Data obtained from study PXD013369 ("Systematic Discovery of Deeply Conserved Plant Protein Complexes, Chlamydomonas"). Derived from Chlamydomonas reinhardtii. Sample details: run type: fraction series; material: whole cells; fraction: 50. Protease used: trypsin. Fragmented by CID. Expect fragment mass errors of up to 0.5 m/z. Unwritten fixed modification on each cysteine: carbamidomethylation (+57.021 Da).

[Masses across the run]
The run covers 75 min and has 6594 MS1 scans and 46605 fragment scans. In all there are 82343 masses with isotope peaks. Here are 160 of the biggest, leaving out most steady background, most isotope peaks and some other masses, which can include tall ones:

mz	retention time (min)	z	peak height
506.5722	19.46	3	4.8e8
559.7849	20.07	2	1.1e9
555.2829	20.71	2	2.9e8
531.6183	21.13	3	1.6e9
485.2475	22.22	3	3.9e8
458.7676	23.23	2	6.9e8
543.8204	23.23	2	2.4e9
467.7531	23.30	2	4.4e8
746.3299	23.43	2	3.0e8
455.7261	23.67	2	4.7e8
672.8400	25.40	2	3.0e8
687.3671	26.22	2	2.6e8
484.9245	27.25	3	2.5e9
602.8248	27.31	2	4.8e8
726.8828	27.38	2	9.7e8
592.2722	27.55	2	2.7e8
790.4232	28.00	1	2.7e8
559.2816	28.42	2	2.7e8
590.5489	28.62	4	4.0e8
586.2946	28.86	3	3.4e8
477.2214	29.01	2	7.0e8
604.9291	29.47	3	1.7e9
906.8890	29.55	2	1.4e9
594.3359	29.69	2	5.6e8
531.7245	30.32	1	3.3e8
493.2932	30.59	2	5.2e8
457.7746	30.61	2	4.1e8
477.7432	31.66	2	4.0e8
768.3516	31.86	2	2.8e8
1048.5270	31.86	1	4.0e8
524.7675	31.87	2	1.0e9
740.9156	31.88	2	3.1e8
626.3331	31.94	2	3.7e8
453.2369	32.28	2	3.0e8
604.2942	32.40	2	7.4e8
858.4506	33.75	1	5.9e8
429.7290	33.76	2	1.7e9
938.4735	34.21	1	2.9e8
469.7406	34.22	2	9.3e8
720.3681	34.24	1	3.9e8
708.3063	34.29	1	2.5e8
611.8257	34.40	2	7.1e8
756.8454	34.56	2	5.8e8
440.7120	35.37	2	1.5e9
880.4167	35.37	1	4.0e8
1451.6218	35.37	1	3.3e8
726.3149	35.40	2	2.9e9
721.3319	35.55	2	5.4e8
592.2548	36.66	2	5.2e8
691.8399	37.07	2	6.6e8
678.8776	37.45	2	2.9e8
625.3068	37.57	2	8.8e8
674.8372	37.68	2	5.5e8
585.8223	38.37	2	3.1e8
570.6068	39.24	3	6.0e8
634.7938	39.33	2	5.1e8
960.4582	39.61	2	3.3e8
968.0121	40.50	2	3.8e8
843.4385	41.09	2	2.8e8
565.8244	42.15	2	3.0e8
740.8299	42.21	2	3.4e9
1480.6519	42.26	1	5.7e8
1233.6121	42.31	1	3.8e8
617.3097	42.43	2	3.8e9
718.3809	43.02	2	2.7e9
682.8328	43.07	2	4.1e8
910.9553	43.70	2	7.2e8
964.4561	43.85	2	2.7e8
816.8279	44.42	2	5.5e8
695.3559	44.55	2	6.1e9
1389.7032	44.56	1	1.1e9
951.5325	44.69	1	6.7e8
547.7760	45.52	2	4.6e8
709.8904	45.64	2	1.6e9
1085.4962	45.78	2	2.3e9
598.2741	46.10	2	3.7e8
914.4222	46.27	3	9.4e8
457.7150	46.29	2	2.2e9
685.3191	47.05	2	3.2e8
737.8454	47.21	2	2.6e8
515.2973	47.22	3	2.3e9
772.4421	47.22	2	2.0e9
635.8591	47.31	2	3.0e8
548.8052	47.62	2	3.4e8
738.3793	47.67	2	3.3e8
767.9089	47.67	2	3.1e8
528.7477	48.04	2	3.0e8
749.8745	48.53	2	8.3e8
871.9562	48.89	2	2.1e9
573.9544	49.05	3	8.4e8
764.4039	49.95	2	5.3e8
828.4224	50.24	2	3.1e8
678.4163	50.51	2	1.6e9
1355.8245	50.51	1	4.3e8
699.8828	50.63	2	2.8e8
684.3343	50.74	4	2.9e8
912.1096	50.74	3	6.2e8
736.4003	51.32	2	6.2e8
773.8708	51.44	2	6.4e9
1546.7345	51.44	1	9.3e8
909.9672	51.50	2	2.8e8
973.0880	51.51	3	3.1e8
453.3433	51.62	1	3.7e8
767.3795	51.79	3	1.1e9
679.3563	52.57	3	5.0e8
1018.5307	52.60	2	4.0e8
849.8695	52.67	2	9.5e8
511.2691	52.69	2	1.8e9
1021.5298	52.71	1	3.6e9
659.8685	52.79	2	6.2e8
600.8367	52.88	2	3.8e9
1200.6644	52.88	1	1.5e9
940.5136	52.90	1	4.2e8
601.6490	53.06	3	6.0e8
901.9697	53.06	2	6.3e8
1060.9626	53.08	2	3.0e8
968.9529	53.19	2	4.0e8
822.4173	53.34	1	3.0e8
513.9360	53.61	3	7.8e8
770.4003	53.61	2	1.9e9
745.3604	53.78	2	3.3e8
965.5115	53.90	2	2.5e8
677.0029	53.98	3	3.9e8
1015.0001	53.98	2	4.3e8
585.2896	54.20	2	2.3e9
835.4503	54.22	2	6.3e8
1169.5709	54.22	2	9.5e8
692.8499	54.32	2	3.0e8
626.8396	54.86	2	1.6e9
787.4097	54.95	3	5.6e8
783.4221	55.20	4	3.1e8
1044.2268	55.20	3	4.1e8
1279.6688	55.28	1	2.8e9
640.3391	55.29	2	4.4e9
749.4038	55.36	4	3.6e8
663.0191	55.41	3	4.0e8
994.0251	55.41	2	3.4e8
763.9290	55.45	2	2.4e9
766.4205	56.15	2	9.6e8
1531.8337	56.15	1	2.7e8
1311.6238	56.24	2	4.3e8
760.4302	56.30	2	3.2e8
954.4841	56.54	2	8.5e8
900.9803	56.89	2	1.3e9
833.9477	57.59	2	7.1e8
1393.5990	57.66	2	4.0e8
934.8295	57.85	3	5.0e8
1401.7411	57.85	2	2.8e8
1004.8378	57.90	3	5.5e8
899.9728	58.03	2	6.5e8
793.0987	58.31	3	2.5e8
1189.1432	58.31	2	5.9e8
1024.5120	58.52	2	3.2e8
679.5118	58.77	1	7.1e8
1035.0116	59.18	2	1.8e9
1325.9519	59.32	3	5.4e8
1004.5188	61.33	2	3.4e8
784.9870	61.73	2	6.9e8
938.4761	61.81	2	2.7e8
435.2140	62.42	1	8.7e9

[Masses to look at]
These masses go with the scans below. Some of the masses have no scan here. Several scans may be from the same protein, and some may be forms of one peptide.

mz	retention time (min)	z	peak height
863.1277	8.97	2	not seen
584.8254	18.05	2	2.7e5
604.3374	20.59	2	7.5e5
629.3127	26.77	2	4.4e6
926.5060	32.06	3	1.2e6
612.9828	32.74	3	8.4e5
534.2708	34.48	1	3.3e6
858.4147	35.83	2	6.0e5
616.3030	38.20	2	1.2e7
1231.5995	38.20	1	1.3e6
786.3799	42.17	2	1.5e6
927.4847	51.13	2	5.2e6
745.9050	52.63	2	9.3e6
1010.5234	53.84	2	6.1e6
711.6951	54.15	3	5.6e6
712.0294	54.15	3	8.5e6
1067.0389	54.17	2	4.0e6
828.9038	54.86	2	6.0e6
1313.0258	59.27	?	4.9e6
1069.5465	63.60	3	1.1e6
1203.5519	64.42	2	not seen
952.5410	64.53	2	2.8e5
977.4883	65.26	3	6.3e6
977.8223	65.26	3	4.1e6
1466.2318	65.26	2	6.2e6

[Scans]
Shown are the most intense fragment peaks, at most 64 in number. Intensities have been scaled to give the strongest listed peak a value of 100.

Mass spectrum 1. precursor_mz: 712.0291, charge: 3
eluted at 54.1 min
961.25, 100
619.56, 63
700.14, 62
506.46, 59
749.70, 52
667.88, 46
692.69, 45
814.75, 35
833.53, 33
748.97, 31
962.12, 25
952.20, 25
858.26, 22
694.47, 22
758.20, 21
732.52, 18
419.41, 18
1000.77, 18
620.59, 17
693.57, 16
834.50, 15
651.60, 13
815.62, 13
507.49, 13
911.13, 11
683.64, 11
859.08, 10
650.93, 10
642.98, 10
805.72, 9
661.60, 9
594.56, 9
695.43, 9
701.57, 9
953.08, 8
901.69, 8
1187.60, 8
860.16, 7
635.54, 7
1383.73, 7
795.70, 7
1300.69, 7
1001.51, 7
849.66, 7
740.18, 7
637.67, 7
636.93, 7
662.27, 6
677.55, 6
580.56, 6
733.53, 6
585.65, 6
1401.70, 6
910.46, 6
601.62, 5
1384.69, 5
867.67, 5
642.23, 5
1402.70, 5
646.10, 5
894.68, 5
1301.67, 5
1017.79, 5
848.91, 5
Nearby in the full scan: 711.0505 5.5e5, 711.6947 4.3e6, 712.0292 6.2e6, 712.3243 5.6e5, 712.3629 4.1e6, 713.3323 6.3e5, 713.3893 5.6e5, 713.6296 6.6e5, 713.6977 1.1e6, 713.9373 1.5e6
Labelled peaks: 419.41 y3 +ERD, 506.46 y4 +S, 619.56 y5 +I, 732.52 y6 +I, 833.53 y7 +T, 795.70 y13(2+), 961.25 y16(2+) +TTE, 1017.79 y17(2+) +L, 1187.60 b10, 594.56 b10(2+), 1300.69 b11 +L, 650.93 b11(2+), 1401.70 b12 +T, 701.57 b12(2+), 758.20 b13(2+) +I, 814.75 b14(2+) +I, 858.26 b15(2+) +S, 1000.77 b17(2+) +ER, 901.69 y15-H2O(2+), 952.20 y16-H2O(2+), 585.65 b10-H2O(2+), 692.69 b12-H2O(2+), 805.72 b14-H2O(2+), 507.49 y4 13C, 620.59 y5 13C, 733.53 y6 13C, 834.50 y7 13C, 1301.67 b11 13C, 1402.70 b12 13C
Best match: VLTTEEVDHYLTIISERD as its M+1 isotope
Confidence: secure, 99%
Protein: Proteasome subunit alpha type (CHLRE_17g705400v5, A8IRE2)

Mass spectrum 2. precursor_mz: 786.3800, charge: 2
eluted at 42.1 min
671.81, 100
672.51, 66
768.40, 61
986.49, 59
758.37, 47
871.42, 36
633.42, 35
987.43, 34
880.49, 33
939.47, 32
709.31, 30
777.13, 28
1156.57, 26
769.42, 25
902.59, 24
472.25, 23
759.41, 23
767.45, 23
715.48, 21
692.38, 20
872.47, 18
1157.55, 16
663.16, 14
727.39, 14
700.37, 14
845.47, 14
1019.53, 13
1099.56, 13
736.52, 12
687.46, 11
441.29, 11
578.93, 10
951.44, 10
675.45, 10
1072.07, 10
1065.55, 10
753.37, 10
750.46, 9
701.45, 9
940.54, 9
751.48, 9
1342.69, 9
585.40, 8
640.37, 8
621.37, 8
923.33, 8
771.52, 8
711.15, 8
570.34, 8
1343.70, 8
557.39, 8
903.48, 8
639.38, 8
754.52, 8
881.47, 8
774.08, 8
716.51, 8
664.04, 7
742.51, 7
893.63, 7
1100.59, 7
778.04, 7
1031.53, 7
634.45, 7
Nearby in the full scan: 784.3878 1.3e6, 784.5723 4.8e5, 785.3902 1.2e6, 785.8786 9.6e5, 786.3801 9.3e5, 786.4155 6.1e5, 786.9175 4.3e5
Labelled peaks: 441.29 y3 +HER, 570.34 y4 +E, 758.37 y6 +ST, 871.42 y7 +L, 986.49 y8 +D, 1099.56 y9 +I, 1156.57 y10 +G, 578.93 y10(2+), 1342.69 y11 +W, 671.81 y11(2+), 736.52 y12(2+) +E, 472.25 b4, 585.40 b5 +I, 700.37 b6 +D, 557.39 a5, 777.13 precursor-H2O(2+), 759.41 y6 13C, 872.47 y7 13C, 987.43 y8 13C, 1100.59 y9 13C, 1157.55 y10 13C, 1343.70 y11 13C
Best match: VEWGIDLSTEHER as its M+1 isotope
Confidence: secure, 99%
Protein: asparagine--tRNA ligase (CHLRE_03g193800v5, A0A2K3DYJ4)

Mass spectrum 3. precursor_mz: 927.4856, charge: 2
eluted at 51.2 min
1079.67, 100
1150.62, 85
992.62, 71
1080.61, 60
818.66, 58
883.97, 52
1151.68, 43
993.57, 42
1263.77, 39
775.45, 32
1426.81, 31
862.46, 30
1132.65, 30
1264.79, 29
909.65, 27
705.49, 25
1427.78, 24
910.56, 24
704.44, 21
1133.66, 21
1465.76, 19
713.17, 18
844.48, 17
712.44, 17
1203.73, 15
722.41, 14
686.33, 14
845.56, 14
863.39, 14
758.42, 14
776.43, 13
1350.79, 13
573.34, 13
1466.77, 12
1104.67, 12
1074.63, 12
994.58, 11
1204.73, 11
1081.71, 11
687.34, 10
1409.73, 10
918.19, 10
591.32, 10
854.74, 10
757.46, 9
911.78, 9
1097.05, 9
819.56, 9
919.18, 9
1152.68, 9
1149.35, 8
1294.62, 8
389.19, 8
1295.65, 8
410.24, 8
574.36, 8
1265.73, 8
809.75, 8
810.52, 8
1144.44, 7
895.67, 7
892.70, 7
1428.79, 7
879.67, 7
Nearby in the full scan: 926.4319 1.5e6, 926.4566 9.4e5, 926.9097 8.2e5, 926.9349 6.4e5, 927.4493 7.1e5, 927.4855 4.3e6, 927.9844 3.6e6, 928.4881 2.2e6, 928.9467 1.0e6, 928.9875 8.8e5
Labelled peaks: 895.67 y9, 992.62 y10 +P, 1079.67 y11 +S, 1150.62 y12 +A, 1263.77 y13 +L, 1426.81 y14 +Y, 591.32 b5, 704.44 b6 +L, 775.45 b7 +A, 862.46 b8 +S, 1294.62 b12, 1132.65 y12-H2O, 410.24 b4-H2O, 573.34 b5-H2O, 686.33 b6-H2O, 757.46 b7-H2O, 758.42 b7-NH3, 844.48 b8-H2O, 1104.67 b10-H2O, 776.43 b7 13C, 863.39 b8 13C, 993.57 y10 13C, 1080.61 y11 13C, 1151.68 y12 13C, 1264.79 y13 13C, 1295.65 b12 13C, 1427.78 y14 13C
Best match: EGQIYLASPYTAAASALK
Confidence: probable, 90%
Protein: Aconitase/3-isopropylmalate dehydratase large subunit alpha/beta/alpha domain-containing protein (CHLRE_01g004500v5, A8JG03)

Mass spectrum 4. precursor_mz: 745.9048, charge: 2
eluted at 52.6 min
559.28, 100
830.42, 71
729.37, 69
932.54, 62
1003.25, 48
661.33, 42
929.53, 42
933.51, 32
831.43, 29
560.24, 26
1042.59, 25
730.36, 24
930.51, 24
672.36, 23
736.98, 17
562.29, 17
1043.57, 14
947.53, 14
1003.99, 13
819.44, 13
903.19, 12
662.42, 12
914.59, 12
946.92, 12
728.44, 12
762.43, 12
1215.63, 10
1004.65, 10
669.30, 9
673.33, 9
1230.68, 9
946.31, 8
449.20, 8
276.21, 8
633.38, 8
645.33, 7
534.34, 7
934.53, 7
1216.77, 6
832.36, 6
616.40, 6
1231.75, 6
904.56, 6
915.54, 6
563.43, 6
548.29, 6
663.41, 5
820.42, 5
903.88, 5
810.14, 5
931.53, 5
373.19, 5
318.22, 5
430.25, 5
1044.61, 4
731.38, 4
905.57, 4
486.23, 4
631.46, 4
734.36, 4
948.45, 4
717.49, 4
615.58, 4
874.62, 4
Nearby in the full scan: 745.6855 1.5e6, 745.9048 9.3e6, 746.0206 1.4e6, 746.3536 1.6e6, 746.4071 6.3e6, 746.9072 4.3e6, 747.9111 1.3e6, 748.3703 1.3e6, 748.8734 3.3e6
Labelled peaks: 276.21 y2 +TR, 559.28 y5 +PAD, 672.36 y6 +L, 729.37 y7 +G, 830.42 y8 +T, 929.53 y9 +V, 1042.59 y10 +L, 1230.68 y12 +GM, 318.22 b3 +FIG, 449.20 b4 +M, 562.29 b5 +L, 661.33 b6 +V, 762.43 b7 +T, 819.44 b8 +G, 932.54 b9 +L, 1215.63 b12 +PAD, 373.19 y3-H2O, 914.59 b9-H2O, 534.34 a5, 633.38 a6, 734.36 a7, 904.56 a9, 736.98 precursor-H2O(2+), 560.24 y5 13C, 563.43 b5 13C, 662.42 b6 13C, 673.33 y6 13C, 730.36 y7 13C, 820.42 b8 13C, 831.43 y8 13C, 930.51 y9 13C, 933.51 b9 13C, 1043.57 y10 13C, 1216.77 b12 13C, 1231.75 y12 13C
Best match: FIGMLVTGLPADTR
Confidence: secure, 99%
Protein: Proteasome subunit alpha type (CHLRE_17g705400v5, A8IRE2)

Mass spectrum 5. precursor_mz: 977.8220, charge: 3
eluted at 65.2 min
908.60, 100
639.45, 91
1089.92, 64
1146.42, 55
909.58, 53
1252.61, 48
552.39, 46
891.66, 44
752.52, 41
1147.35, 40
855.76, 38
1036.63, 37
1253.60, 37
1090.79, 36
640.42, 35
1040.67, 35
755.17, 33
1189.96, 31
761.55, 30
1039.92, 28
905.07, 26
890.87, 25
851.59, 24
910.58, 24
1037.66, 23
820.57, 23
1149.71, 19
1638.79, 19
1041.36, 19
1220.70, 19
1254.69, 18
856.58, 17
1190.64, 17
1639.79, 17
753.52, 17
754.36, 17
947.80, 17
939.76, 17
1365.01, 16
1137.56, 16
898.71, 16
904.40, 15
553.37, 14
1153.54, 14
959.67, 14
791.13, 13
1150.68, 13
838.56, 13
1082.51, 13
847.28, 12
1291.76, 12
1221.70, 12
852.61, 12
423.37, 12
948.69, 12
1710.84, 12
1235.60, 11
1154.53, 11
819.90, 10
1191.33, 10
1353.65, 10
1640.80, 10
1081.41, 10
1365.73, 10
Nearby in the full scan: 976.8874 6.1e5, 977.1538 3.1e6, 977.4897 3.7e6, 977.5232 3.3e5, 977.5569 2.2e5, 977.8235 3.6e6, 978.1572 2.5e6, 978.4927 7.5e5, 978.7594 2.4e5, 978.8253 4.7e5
Labelled peaks: 423.37 y3 +EFK, 552.39 y4 +E, 639.45 y5 +S, 752.52 y6 +L, 851.59 y7 +V, 908.60 y8 +G, 1036.63 y9 +Q, 1149.71 y10 +L, 1220.70 y11 +A, 1291.76 y12 +A, 1365.01 y25(2+), 838.56 b7, 1082.51 b9 +DE, 1153.54 b10 +A, 1252.61 b11 +V, 1353.65 b12 +T, 1638.79 b15 +TAI, 819.90 b15(2+), 855.76 b16(2+) +A, 947.80 b18(2+) +AL, 1089.92 b21(2+) +QGV, 1146.42 b22(2+) +L, 1189.96 b23(2+) +S, 1235.60 b11-NH3, 553.37 y4 13C, 640.42 y5 13C, 753.52 y6 13C, 852.61 y7 13C, 909.58 y8 13C, 1037.66 y9 13C, 1150.68 y10 13C, 1154.53 b10 13C, 1221.70 y11 13C, 1253.60 b11 13C, 1639.79 b15 13C
Best match: SNPQFTYDEAVTTAIAALQGVLSEEFK as its M+2 isotope
Confidence: secure, 98%
Protein: Proteasome subunit alpha type (CHLRE_17g705400v5, A8IRE2)

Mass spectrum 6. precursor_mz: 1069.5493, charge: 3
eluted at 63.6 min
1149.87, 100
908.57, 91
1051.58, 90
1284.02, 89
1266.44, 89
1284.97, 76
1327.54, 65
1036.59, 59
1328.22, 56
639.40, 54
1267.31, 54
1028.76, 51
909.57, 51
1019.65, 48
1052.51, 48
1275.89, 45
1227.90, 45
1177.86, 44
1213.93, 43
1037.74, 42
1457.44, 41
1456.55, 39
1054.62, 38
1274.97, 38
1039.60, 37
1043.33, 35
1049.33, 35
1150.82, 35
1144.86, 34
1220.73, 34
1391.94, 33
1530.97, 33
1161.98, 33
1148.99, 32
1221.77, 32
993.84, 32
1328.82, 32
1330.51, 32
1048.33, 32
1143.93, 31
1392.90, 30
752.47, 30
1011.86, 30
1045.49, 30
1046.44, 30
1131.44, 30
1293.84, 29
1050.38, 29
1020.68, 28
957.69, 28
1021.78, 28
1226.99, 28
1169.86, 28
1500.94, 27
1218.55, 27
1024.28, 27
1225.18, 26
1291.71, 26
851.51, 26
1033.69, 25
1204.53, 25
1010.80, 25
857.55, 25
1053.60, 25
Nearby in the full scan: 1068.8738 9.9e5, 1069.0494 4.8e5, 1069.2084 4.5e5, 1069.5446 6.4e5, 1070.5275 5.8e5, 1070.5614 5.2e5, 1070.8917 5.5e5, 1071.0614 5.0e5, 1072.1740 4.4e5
Labelled peaks: 639.40 y5, 752.47 y6 +L, 851.51 y7 +V, 908.57 y8 +G, 1036.59 y9 +Q, 1149.87 y10 +L, 1220.73 y11 +A, 1291.71 y12 +A, 957.69 b17(2+), 1028.76 b19(2+) +AA, 1177.86 b22(2+) +LQG, 1226.99 b23(2+) +V, 1284.02 b24(2+) +L, 1327.54 b25(2+) +S, 1391.94 b26(2+) +E, 1456.55 b27(2+) +E, 1169.86 y22-H2O(2+), 1218.55 b23-H2O(2+) or b23-NH3(2+), 909.57 y8 13C, 1037.74 y9 13C, 1150.82 y10 13C, 1221.77 y11 13C
Best match: FKSNPQFTYDEAVTTAIAALQGVLSEEFK as its M+2 isotope
Confidence: probable, 85%
Protein: Proteasome subunit alpha type (CHLRE_17g705400v5, A8IRE2)

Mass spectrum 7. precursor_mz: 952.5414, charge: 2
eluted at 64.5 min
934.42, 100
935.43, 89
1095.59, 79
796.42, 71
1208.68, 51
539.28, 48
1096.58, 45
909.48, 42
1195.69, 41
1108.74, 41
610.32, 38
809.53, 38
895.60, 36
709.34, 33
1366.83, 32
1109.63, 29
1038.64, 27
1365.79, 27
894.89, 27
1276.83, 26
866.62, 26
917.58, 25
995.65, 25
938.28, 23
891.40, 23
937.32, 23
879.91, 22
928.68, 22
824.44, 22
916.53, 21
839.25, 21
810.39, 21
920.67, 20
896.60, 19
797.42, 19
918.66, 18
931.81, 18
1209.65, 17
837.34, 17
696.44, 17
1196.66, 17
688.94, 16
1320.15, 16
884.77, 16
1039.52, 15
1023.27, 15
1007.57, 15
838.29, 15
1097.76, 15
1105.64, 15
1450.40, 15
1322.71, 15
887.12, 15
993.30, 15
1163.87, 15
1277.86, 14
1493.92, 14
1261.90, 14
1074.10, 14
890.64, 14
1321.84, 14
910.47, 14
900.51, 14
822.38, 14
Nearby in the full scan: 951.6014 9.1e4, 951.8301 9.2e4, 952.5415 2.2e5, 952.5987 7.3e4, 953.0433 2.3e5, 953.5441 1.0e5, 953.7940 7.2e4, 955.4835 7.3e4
Labelled peaks: 539.28 y5, 610.32 y6 +A, 709.34 y7 +V, 796.42 y8 +S, 909.48 y9 +I, 1038.64 y10 +E, 1095.59 y11 +G, 1208.68 y12 +I, 1321.84 y13 +I, 696.44 b6, 809.53 b7 +I, 866.62 b8 +G, 995.65 b9 +E, 1108.74 b10 +I, 1195.69 b11 +S, 1365.79 b13 +VA, 1493.92 b15 +GA, 1276.83 b12-H2O, 797.42 y8 13C, 810.39 b7 13C, 910.47 y9 13C, 1039.52 y10 13C, 1096.58 y11 13C, 1109.63 b10 13C, 1196.66 b11 13C, 1209.65 y12 13C, 1277.86 b12-H2O 13C
Best match: DLILQIIGEISVAGATYK
Confidence: secure, 99%
Protein: Aconitase/3-isopropylmalate dehydratase large subunit alpha/beta/alpha domain-containing protein (CHLRE_01g004500v5, A8JG03)

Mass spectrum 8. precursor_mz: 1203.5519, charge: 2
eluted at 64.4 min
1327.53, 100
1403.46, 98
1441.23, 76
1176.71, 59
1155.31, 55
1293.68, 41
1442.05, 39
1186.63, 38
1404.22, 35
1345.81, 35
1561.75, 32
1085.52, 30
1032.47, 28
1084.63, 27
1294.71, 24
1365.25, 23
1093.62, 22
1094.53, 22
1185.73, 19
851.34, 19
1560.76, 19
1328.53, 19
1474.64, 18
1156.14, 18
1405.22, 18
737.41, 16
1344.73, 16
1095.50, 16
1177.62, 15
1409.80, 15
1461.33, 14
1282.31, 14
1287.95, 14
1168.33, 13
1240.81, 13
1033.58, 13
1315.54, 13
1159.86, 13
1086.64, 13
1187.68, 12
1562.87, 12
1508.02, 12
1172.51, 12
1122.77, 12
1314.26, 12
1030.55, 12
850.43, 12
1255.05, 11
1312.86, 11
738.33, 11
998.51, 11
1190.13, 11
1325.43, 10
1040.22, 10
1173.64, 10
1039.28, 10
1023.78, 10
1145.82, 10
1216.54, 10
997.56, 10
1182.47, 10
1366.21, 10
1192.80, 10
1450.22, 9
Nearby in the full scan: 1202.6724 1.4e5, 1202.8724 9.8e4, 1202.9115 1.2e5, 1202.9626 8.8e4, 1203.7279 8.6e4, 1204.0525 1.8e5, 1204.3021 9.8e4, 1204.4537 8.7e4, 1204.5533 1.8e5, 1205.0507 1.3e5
Labelled peaks: 737.41 y7, 850.43 y8 +I, 997.56 y9 +F, 1084.63 y10 +S, 1344.73 y12 +FI, 1560.76 y14 +SE, 1409.80 b12
Best match: ETVQECVSEFISFITSEASDK
Confidence: probable, 90%
Protein: CCAAT-box binding factor HAP3-like protein (HAP3, A0A0I9QPW6)

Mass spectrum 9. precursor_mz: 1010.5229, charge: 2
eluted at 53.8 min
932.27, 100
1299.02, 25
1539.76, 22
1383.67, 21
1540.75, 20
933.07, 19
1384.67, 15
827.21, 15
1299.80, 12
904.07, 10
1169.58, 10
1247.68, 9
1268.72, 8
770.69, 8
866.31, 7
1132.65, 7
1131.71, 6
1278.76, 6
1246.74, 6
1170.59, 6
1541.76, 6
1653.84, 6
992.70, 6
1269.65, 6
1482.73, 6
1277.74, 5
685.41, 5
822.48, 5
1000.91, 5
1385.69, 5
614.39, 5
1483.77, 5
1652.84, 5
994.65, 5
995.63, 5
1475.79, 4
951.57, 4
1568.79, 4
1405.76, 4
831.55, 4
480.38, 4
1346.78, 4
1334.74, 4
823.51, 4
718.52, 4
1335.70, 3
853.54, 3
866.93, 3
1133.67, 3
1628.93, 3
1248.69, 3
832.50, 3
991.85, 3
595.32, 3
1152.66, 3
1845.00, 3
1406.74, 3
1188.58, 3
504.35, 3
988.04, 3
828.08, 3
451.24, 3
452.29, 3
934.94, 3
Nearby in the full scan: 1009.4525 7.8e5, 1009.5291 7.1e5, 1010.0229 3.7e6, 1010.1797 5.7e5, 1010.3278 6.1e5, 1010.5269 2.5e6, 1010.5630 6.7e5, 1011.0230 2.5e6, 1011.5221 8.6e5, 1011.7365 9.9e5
Labelled peaks: 504.35 y4, 718.52 y6 +TI, 831.55 y7 +L, 994.65 y8 +Y, 1131.71 y9 +H, 1246.74 y10 +D, 1169.58 b10-H2O, 1383.67 b12-H2O, 1170.59 b10-H2O 13C, 1384.67 b12-H2O 13C
Best match: VLTTEEVDHYLTIISER as its M+2 isotope
Confidence: favoured, 70%
Next best: GPSGGGGGGAPAGGGVLAGAPASALR as its M+1 isotope (outside chance, 10%)
Another sequence also explains some of the peaks.
Protein: Proteasome subunit alpha type (CHLRE_17g705400v5, A8IRE2), if the peptide is right

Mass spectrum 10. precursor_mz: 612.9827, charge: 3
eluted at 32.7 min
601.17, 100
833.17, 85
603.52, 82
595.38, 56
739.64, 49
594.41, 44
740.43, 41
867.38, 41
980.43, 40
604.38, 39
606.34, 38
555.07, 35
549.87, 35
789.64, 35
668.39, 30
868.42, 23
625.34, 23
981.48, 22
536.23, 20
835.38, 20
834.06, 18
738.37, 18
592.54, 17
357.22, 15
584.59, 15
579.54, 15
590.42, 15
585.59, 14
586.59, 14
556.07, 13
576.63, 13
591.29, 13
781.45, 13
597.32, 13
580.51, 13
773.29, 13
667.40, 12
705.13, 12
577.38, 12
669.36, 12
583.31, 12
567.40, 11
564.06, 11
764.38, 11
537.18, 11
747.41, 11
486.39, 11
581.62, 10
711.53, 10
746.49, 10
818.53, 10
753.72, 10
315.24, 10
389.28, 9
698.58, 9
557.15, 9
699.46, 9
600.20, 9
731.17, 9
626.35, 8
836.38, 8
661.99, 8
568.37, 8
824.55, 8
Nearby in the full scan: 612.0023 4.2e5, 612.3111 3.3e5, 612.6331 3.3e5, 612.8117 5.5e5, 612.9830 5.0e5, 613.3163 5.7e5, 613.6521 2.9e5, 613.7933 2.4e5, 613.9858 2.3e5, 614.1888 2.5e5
Labelled peaks: 389.28 y3 +LEK, 536.23 y4 +F, 764.38 y6 +NN, 835.38 y7 +A, 661.99 y11(2+), 711.53 y12(2+) +V, 739.64 y13(2+) +G, 789.64 y14(2+) +V, 833.17 y15(2+) +S, 594.41 b12(2+), 781.45 b15(2+) +NFL, 747.41 y6-NH3, 625.34 b7-H2O, 626.35 b7-H2O 13C, 836.38 y7 13C
Best match: ATSVGVKETEANNFLEK
Confidence: secure, 99%
Protein: Proteasome subunit alpha type (CHLRE_17g705400v5, A8IRE2)

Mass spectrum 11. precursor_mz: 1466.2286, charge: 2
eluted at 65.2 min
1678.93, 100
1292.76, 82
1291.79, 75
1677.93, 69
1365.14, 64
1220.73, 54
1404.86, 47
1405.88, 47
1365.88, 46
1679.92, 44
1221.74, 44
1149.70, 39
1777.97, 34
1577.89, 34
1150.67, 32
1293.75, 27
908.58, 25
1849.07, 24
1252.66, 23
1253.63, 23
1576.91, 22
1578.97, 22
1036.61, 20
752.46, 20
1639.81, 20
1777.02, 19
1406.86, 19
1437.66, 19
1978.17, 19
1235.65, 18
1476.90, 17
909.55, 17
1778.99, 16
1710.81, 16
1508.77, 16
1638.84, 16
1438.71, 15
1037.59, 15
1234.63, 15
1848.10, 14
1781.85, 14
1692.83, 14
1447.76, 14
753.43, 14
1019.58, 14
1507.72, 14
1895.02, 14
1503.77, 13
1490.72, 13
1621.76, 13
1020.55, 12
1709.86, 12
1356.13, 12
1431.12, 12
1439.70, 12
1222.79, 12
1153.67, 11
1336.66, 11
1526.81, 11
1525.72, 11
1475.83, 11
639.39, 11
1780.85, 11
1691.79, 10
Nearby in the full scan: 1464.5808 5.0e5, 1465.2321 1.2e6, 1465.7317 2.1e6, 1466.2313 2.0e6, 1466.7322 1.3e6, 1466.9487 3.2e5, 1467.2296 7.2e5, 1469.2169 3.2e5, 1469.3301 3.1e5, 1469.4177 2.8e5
Labelled peaks: 639.39 y5, 752.46 y6 +L, 908.58 y8 +GV, 1036.61 y9 +Q, 1149.70 y10 +L, 1220.73 y11 +A, 1291.79 y12 +A, 1404.86 y13 +I, 1475.83 y14 +A, 1576.91 y15 +T, 1677.93 y16 +T, 1777.02 y17 +V, 1848.10 y18 +A, 1365.14 y25(2+), 1153.67 b10, 1252.66 b11 +V, 1525.72 b14 +TTA, 1638.84 b15 +I, 1709.86 b16 +A, 1780.85 b17 +A, 1019.58 y9-NH3, 1234.63 b11-H2O, 1235.65 b11-NH3, 1336.66 b12-NH3, 1437.66 b13-NH3, 1507.72 b14-H2O, 1508.77 b14-NH3, 1621.76 b15-NH3, 1691.79 b16-H2O, 1692.83 b16-NH3, 909.55 y8 13C, 1037.59 y9 13C, 1150.67 y10 13C, 1221.74 y11 13C, 1253.63 b11 13C, 1405.88 y13 13C, 1438.71 b13-NH3 13C, 1526.81 b14 13C, 1710.81 b16 13C, 1781.85 b17 13C
Best match: SNPQFTYDEAVTTAIAALQGVLSEEFK as its M+2 isotope
Confidence: probable, 90%
Protein: Proteasome subunit alpha type (CHLRE_17g705400v5, A8IRE2)

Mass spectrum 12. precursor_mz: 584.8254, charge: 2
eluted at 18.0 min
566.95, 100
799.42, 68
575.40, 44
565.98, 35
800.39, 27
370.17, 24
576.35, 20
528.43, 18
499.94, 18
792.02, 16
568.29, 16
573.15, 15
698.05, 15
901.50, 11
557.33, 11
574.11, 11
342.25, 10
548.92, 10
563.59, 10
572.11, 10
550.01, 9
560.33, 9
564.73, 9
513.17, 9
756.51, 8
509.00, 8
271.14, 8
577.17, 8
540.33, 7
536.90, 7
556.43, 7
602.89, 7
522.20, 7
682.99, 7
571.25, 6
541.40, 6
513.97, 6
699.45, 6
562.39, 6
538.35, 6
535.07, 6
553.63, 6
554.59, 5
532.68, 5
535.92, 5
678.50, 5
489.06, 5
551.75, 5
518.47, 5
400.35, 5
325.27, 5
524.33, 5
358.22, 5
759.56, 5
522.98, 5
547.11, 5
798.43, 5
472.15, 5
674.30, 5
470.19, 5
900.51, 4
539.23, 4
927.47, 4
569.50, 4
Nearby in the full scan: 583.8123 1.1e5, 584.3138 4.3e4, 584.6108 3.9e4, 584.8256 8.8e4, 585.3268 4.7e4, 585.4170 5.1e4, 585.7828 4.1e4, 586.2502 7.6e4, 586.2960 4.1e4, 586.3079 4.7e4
Labelled peaks: 560.33 y6, 799.42 y9 +PAA, 927.47 y11 +GA, 499.94 y12(2+) +A, 370.17 b5, 538.35 b7 +PA, 271.14 a4, 342.25 a5, 575.40 precursor-H2O(2+), 800.39 y9 13C
Best match: VAAGAPAATAGGVR
Confidence: favoured, 70%
Protein: Uncharacterized protein (CHLRE_12g549150v5, A0A2K3D6A4), if the peptide is right

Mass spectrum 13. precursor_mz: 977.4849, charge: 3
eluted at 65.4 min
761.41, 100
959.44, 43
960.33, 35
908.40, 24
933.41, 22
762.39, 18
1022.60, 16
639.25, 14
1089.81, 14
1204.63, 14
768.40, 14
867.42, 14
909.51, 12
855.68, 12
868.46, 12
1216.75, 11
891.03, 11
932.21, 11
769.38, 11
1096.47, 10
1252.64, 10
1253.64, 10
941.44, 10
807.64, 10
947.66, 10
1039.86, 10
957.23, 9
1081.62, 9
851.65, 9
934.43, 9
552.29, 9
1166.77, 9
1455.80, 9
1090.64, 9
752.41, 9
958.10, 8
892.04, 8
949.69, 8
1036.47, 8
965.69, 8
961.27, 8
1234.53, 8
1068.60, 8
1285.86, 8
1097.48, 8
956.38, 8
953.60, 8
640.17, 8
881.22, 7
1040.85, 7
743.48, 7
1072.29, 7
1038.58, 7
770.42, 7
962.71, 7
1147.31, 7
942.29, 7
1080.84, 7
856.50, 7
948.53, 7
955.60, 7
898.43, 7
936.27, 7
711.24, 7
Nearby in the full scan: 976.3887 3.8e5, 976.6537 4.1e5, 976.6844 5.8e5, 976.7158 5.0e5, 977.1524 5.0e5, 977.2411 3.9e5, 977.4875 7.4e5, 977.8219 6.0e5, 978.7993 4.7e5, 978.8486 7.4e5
Labelled peaks: 552.29 y4, 639.25 y5 +S, 752.41 y6 +L, 851.65 y7 +V, 908.40 y8 +G, 1036.47 y9 +Q, 953.60 b8, 855.68 b16(2+), 891.03 b17(2+) +A, 947.66 b18(2+) +L, 1039.86 b20(2+) +QG, 1089.81 b21(2+) +V, 936.27 b8-NH3, 1234.53 b11-H2O, 640.17 y5 13C, 909.51 y8 13C
Best match: SNPQFTYDEAVTTAIAALQGVLSEEFK as its M+1 isotope
Confidence: favoured, 80%
Protein: Proteasome subunit alpha type (CHLRE_17g705400v5, A8IRE2), if the peptide is right

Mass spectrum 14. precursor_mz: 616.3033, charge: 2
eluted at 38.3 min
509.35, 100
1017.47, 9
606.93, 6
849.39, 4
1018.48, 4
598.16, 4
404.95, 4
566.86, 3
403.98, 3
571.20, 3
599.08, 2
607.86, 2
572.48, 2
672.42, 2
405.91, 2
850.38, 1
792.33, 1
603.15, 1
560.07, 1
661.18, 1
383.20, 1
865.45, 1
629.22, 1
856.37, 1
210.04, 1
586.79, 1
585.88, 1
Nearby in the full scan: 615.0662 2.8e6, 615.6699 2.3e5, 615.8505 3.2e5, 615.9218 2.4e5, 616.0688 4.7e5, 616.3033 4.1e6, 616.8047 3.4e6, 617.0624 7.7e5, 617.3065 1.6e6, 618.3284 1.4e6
Labelled peaks: 849.39 y7, 1017.47 y9 +PA, 509.35 y9(2+), 566.86 y10(2+) +D, 383.20 b4, 850.38 y7 13C, 1018.48 y9 13C
Best match: VDPAGYYVGYK
Confidence: secure, 99%
Protein: Proteasome subunit alpha type (CHLRE_17g705400v5, A8IRE2)

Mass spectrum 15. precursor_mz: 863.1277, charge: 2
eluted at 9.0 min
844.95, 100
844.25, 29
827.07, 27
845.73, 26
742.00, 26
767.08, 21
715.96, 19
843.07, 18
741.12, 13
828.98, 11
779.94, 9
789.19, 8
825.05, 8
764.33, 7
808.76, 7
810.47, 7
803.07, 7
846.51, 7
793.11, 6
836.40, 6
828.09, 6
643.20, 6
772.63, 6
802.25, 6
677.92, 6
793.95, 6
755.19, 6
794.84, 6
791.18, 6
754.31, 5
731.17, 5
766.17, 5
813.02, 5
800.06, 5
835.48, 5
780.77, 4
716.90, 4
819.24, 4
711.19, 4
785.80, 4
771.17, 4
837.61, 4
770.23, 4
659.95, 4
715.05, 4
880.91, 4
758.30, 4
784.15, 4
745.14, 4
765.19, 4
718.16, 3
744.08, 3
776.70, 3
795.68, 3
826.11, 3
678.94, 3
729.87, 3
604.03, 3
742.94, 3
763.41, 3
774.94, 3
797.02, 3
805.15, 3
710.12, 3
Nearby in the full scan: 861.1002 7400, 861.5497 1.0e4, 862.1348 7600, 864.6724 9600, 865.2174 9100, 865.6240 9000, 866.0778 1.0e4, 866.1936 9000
Labelled peaks: nothing assigned
Best match: unknown

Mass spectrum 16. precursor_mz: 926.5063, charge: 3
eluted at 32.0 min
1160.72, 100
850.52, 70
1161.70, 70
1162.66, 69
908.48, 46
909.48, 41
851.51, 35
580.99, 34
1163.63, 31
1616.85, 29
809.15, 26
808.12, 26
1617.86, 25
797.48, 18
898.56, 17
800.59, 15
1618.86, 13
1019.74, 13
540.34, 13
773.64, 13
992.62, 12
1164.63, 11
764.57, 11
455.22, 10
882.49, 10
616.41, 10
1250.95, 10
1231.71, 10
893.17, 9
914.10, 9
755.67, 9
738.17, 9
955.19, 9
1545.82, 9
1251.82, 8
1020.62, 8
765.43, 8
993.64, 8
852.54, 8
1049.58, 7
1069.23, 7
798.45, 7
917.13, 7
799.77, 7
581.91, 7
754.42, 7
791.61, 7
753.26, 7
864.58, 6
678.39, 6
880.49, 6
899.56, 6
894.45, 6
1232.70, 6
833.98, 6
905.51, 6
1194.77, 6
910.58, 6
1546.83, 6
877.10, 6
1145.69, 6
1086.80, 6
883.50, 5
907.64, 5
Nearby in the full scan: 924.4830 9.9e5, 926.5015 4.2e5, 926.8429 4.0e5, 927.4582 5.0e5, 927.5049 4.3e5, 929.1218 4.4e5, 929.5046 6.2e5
Labelled peaks: nothing assigned
Best match: unknown

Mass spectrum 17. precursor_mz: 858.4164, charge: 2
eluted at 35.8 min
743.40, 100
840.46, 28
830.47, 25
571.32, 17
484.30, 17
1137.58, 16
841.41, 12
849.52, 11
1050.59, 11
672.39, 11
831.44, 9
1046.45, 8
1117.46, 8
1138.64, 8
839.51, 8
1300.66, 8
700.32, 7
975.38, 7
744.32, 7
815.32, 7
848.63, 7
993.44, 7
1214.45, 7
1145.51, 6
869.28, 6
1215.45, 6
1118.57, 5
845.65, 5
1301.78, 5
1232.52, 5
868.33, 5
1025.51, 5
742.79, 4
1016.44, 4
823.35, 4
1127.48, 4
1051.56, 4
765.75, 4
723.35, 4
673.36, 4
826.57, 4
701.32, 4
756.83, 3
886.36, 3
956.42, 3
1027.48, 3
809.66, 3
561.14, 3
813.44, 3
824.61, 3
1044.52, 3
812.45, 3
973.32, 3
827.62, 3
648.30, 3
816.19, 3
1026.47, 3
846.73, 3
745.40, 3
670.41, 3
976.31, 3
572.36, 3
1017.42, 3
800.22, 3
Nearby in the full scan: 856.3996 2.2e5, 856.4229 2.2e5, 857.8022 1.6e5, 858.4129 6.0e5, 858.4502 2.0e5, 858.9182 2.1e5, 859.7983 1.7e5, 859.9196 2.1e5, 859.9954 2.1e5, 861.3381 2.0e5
Labelled peaks: 484.30 y4, 571.32 y5 +S, 672.39 y6 +T, 743.40 y7 +A, 830.47 y8 +S, 993.44 y9 +Y, 1050.59 y10 +G, 1137.58 y11 +S, 1300.66 y12 +Y, 723.35 b7, 886.36 b8 +Y, 973.32 b9 +S, 1044.52 b10 +A, 1145.51 b11 +T, 1232.52 b12 +S, 812.45 y8-H2O, 813.44 y8-NH3, 561.14 b5-H2O, 648.30 b6-H2O, 868.33 b8-H2O, 869.28 b8-NH3, 956.42 b9-NH3, 1027.48 b10-NH3, 1127.48 b11-H2O, 1214.45 b12-H2O, 1016.44 a10, 1117.46 a11, 849.52 precursor-H2O(2+), 572.36 y5 13C, 673.36 y6 13C, 744.32 y7 13C, 831.44 y8 13C, 1051.56 y10 13C, 1138.64 y11 13C, 1301.78 y12 13C
Best match: ANTEYSGYSATSPVIR
Confidence: secure, 99%
Protein: HECT-type E3 ubiquitin transferase (CHLRE_01g012450v5, A0A2K3E5J0)

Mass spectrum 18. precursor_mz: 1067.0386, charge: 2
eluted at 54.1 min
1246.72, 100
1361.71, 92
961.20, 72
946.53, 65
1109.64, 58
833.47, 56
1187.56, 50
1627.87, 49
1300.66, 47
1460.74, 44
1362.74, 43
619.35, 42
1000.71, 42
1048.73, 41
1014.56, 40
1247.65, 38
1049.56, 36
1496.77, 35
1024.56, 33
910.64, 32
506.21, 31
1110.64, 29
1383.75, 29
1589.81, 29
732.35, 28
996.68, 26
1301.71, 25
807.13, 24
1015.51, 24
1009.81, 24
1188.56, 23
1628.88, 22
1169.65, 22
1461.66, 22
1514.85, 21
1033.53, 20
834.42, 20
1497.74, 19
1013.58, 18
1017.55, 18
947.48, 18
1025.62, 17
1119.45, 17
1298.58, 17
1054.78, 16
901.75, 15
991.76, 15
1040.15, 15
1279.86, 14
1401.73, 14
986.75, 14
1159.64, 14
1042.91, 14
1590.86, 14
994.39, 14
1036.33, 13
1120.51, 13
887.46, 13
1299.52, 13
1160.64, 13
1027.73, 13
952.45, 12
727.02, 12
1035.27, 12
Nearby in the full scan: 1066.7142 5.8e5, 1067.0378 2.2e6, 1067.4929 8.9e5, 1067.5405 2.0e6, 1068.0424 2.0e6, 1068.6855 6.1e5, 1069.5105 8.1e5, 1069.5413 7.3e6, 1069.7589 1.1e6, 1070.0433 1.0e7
Labelled peaks: 506.21 y4, 619.35 y5 +I, 732.35 y6 +I, 833.47 y7 +T, 946.53 y8 +L, 1109.64 y9 +Y, 1246.72 y10 +H, 1361.71 y11 +D, 1460.74 y12 +V, 1589.81 y13 +E, 910.64 y15(2+) +TE, 961.20 y16(2+) +T, 1017.55 y17(2+) +L, 887.46 b8, 1024.56 b9 +H, 1187.56 b10 +Y, 1300.66 b11 +L, 1401.73 b12 +T, 1514.85 b13 +I, 1627.87 b14 +I, 1000.71 b17(2+) +SER, 1169.65 b10-H2O, 1383.75 b12-H2O, 1496.77 b13-H2O, 834.42 y7 13C, 947.48 y8 13C, 1025.62 b9 13C, 1110.64 y9 13C, 1188.56 b10 13C, 1247.65 y10 13C, 1301.71 b11 13C, 1362.74 y11 13C, 1461.66 y12 13C, 1497.74 b13-H2O 13C, 1590.86 y13 13C, 1628.88 b14 13C
Best match: VLTTEEVDHYLTIISERD
Confidence: secure, 99%
Protein: Proteasome subunit alpha type (CHLRE_17g705400v5, A8IRE2)

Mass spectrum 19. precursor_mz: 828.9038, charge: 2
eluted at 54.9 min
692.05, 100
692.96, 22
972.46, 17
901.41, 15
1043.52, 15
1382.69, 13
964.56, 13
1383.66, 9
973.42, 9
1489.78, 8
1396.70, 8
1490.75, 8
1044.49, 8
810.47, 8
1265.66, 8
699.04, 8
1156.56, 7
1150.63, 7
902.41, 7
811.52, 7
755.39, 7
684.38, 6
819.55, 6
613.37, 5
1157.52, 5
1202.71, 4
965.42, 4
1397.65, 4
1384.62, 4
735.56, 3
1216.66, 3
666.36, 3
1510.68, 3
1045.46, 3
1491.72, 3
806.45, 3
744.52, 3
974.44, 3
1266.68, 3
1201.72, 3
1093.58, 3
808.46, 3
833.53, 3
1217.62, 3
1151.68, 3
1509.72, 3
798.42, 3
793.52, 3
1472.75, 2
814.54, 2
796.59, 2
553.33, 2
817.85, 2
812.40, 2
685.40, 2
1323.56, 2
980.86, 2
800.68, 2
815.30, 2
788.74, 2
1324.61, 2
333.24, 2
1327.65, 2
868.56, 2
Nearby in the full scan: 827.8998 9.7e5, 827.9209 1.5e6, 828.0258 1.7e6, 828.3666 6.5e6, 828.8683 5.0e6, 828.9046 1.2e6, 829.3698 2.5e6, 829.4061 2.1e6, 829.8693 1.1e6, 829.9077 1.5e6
Labelled peaks: 833.53 y7, 964.56 y8 +M, 1093.58 y9 +E, 1150.63 y10 +G, 1265.66 y11 +D, 1396.70 y12 +M, 699.04 y12(2+), 1509.72 y13 +I, 755.39 y13(2+), 1510.68 b13, 806.45 b7-H2O, 965.42 y8 13C, 1151.68 y10 13C, 1266.68 y11 13C, 1397.65 y12 13C
Best match: FIMDGEMPEYLLAK
Confidence: secure, 99%
Protein: Aconitase/3-isopropylmalate dehydratase large subunit alpha/beta/alpha domain-containing protein (CHLRE_01g004500v5, A8JG03)

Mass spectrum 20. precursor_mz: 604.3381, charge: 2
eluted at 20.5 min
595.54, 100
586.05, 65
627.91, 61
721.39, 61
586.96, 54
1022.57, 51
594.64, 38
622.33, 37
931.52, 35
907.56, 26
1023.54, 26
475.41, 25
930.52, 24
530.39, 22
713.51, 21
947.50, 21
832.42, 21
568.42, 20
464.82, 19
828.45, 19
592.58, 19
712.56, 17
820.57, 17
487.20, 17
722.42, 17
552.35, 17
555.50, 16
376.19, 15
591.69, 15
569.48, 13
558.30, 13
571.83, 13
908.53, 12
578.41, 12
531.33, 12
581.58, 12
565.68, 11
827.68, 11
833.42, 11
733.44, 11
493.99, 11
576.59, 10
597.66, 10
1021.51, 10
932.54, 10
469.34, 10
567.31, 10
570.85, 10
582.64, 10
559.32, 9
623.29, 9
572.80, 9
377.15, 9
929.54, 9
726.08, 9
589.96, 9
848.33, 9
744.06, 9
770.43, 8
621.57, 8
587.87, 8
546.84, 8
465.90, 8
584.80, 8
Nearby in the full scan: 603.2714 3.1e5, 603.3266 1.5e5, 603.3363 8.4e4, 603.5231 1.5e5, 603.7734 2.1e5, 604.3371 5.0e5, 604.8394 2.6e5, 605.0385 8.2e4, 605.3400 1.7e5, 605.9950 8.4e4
Labelled peaks: 376.19 y3 +TQK, 475.41 y4 +V, 622.33 y5 +F, 721.39 y6 +V, 820.57 y7 +V, 907.56 y8 +S, 1022.57 y9 +D, 487.20 b5, 733.44 b7 +VF, 832.42 b8 +V, 595.54 precursor-H2O(2+), 623.29 y5 13C, 722.42 y6 13C, 833.42 b8 13C, 908.53 y8 13C, 1023.54 y9 13C
Best match: GKDSVVFVTQK
Confidence: secure, 99%
Protein: Proteasome subunit alpha type (CHLRE_17g705400v5, A8IRE2)

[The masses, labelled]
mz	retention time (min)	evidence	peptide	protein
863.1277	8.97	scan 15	unknown	-
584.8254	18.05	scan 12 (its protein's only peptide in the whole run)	VAAGAPAATAGGVR (uncertain)	Uncharacterized protein (A0A2K3D6A4), if the peptide is right (rests on one peptide)
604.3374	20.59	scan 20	GKDSVVFVTQK	Proteasome subunit alpha type (A8IRE2)
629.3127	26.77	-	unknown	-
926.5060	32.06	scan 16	unknown	-
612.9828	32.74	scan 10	ATSVGVKETEANNFLEK	Proteasome subunit alpha type (A8IRE2)
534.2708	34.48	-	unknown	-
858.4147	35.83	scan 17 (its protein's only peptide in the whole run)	ANTEYSGYSATSPVIR	HECT-type E3 ubiquitin transferase (A0A2K3E5J0) (rests on one peptide)
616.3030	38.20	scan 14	VDPAGYYVGYK	Proteasome subunit alpha type (A8IRE2)
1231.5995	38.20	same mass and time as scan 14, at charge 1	VDPAGYYVGYK	Proteasome subunit alpha type (A8IRE2)
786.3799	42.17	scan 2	VEWGIDLSTEHER as its M+1 isotope	asparagine--tRNA ligase (A0A2K3DYJ4)
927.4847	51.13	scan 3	EGQIYLASPYTAAASALK	Aconitase/3-isopropylmalate dehydratase large subunit alpha/beta/alpha domain-containing protein (A8JG03)
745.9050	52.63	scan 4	FIGMLVTGLPADTR	Proteasome subunit alpha type (A8IRE2)
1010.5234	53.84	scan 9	VLTTEEVDHYLTIISER as its M+2 isotope (uncertain)	Proteasome subunit alpha type (A8IRE2), if the peptide is right
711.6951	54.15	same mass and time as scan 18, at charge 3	VLTTEEVDHYLTIISERD	Proteasome subunit alpha type (A8IRE2)
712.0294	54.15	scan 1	VLTTEEVDHYLTIISERD as its M+1 isotope	Proteasome subunit alpha type (A8IRE2)
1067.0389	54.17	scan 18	VLTTEEVDHYLTIISERD	Proteasome subunit alpha type (A8IRE2)
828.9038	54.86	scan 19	FIMDGEMPEYLLAK	Aconitase/3-isopropylmalate dehydratase large subunit alpha/beta/alpha domain-containing protein (A8JG03)
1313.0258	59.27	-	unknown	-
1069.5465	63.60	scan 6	FKSNPQFTYDEAVTTAIAALQGVLSEEFK as its M+2 isotope	Proteasome subunit alpha type (A8IRE2)
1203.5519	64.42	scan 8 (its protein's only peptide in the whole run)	ETVQECVSEFISFITSEASDK	HAP3 (rests on one peptide)
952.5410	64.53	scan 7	DLILQIIGEISVAGATYK	Aconitase/3-isopropylmalate dehydratase large subunit alpha/beta/alpha domain-containing protein (A8JG03)
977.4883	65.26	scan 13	SNPQFTYDEAVTTAIAALQGVLSEEFK as its M+1 isotope (uncertain)	Proteasome subunit alpha type (A8IRE2), if the peptide is right
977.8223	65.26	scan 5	SNPQFTYDEAVTTAIAALQGVLSEEFK as its M+2 isotope	Proteasome subunit alpha type (A8IRE2)
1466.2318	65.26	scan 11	SNPQFTYDEAVTTAIAALQGVLSEEFK as its M+2 isotope	Proteasome subunit alpha type (A8IRE2)

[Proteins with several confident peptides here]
- Scans 1, 4, 5, 6, 10, 11, 14, 18 and 20: 7 peptides of Proteasome subunit alpha type (CHLRE_17g705400v5, A8IRE2). These scans cover residues 43-53, 74-87, 153-180, 182-210 and 232-249 of its 249 residues. Scans 9 and 13 may belong here too.
- Scans 3, 7 and 19: 3 peptides of Aconitase/3-isopropylmalate dehydratase large subunit alpha/beta/alpha domain-containing protein (CHLRE_01g004500v5, A8JG03). These scans cover residues 218-249 and 460-477 of its 487 residues.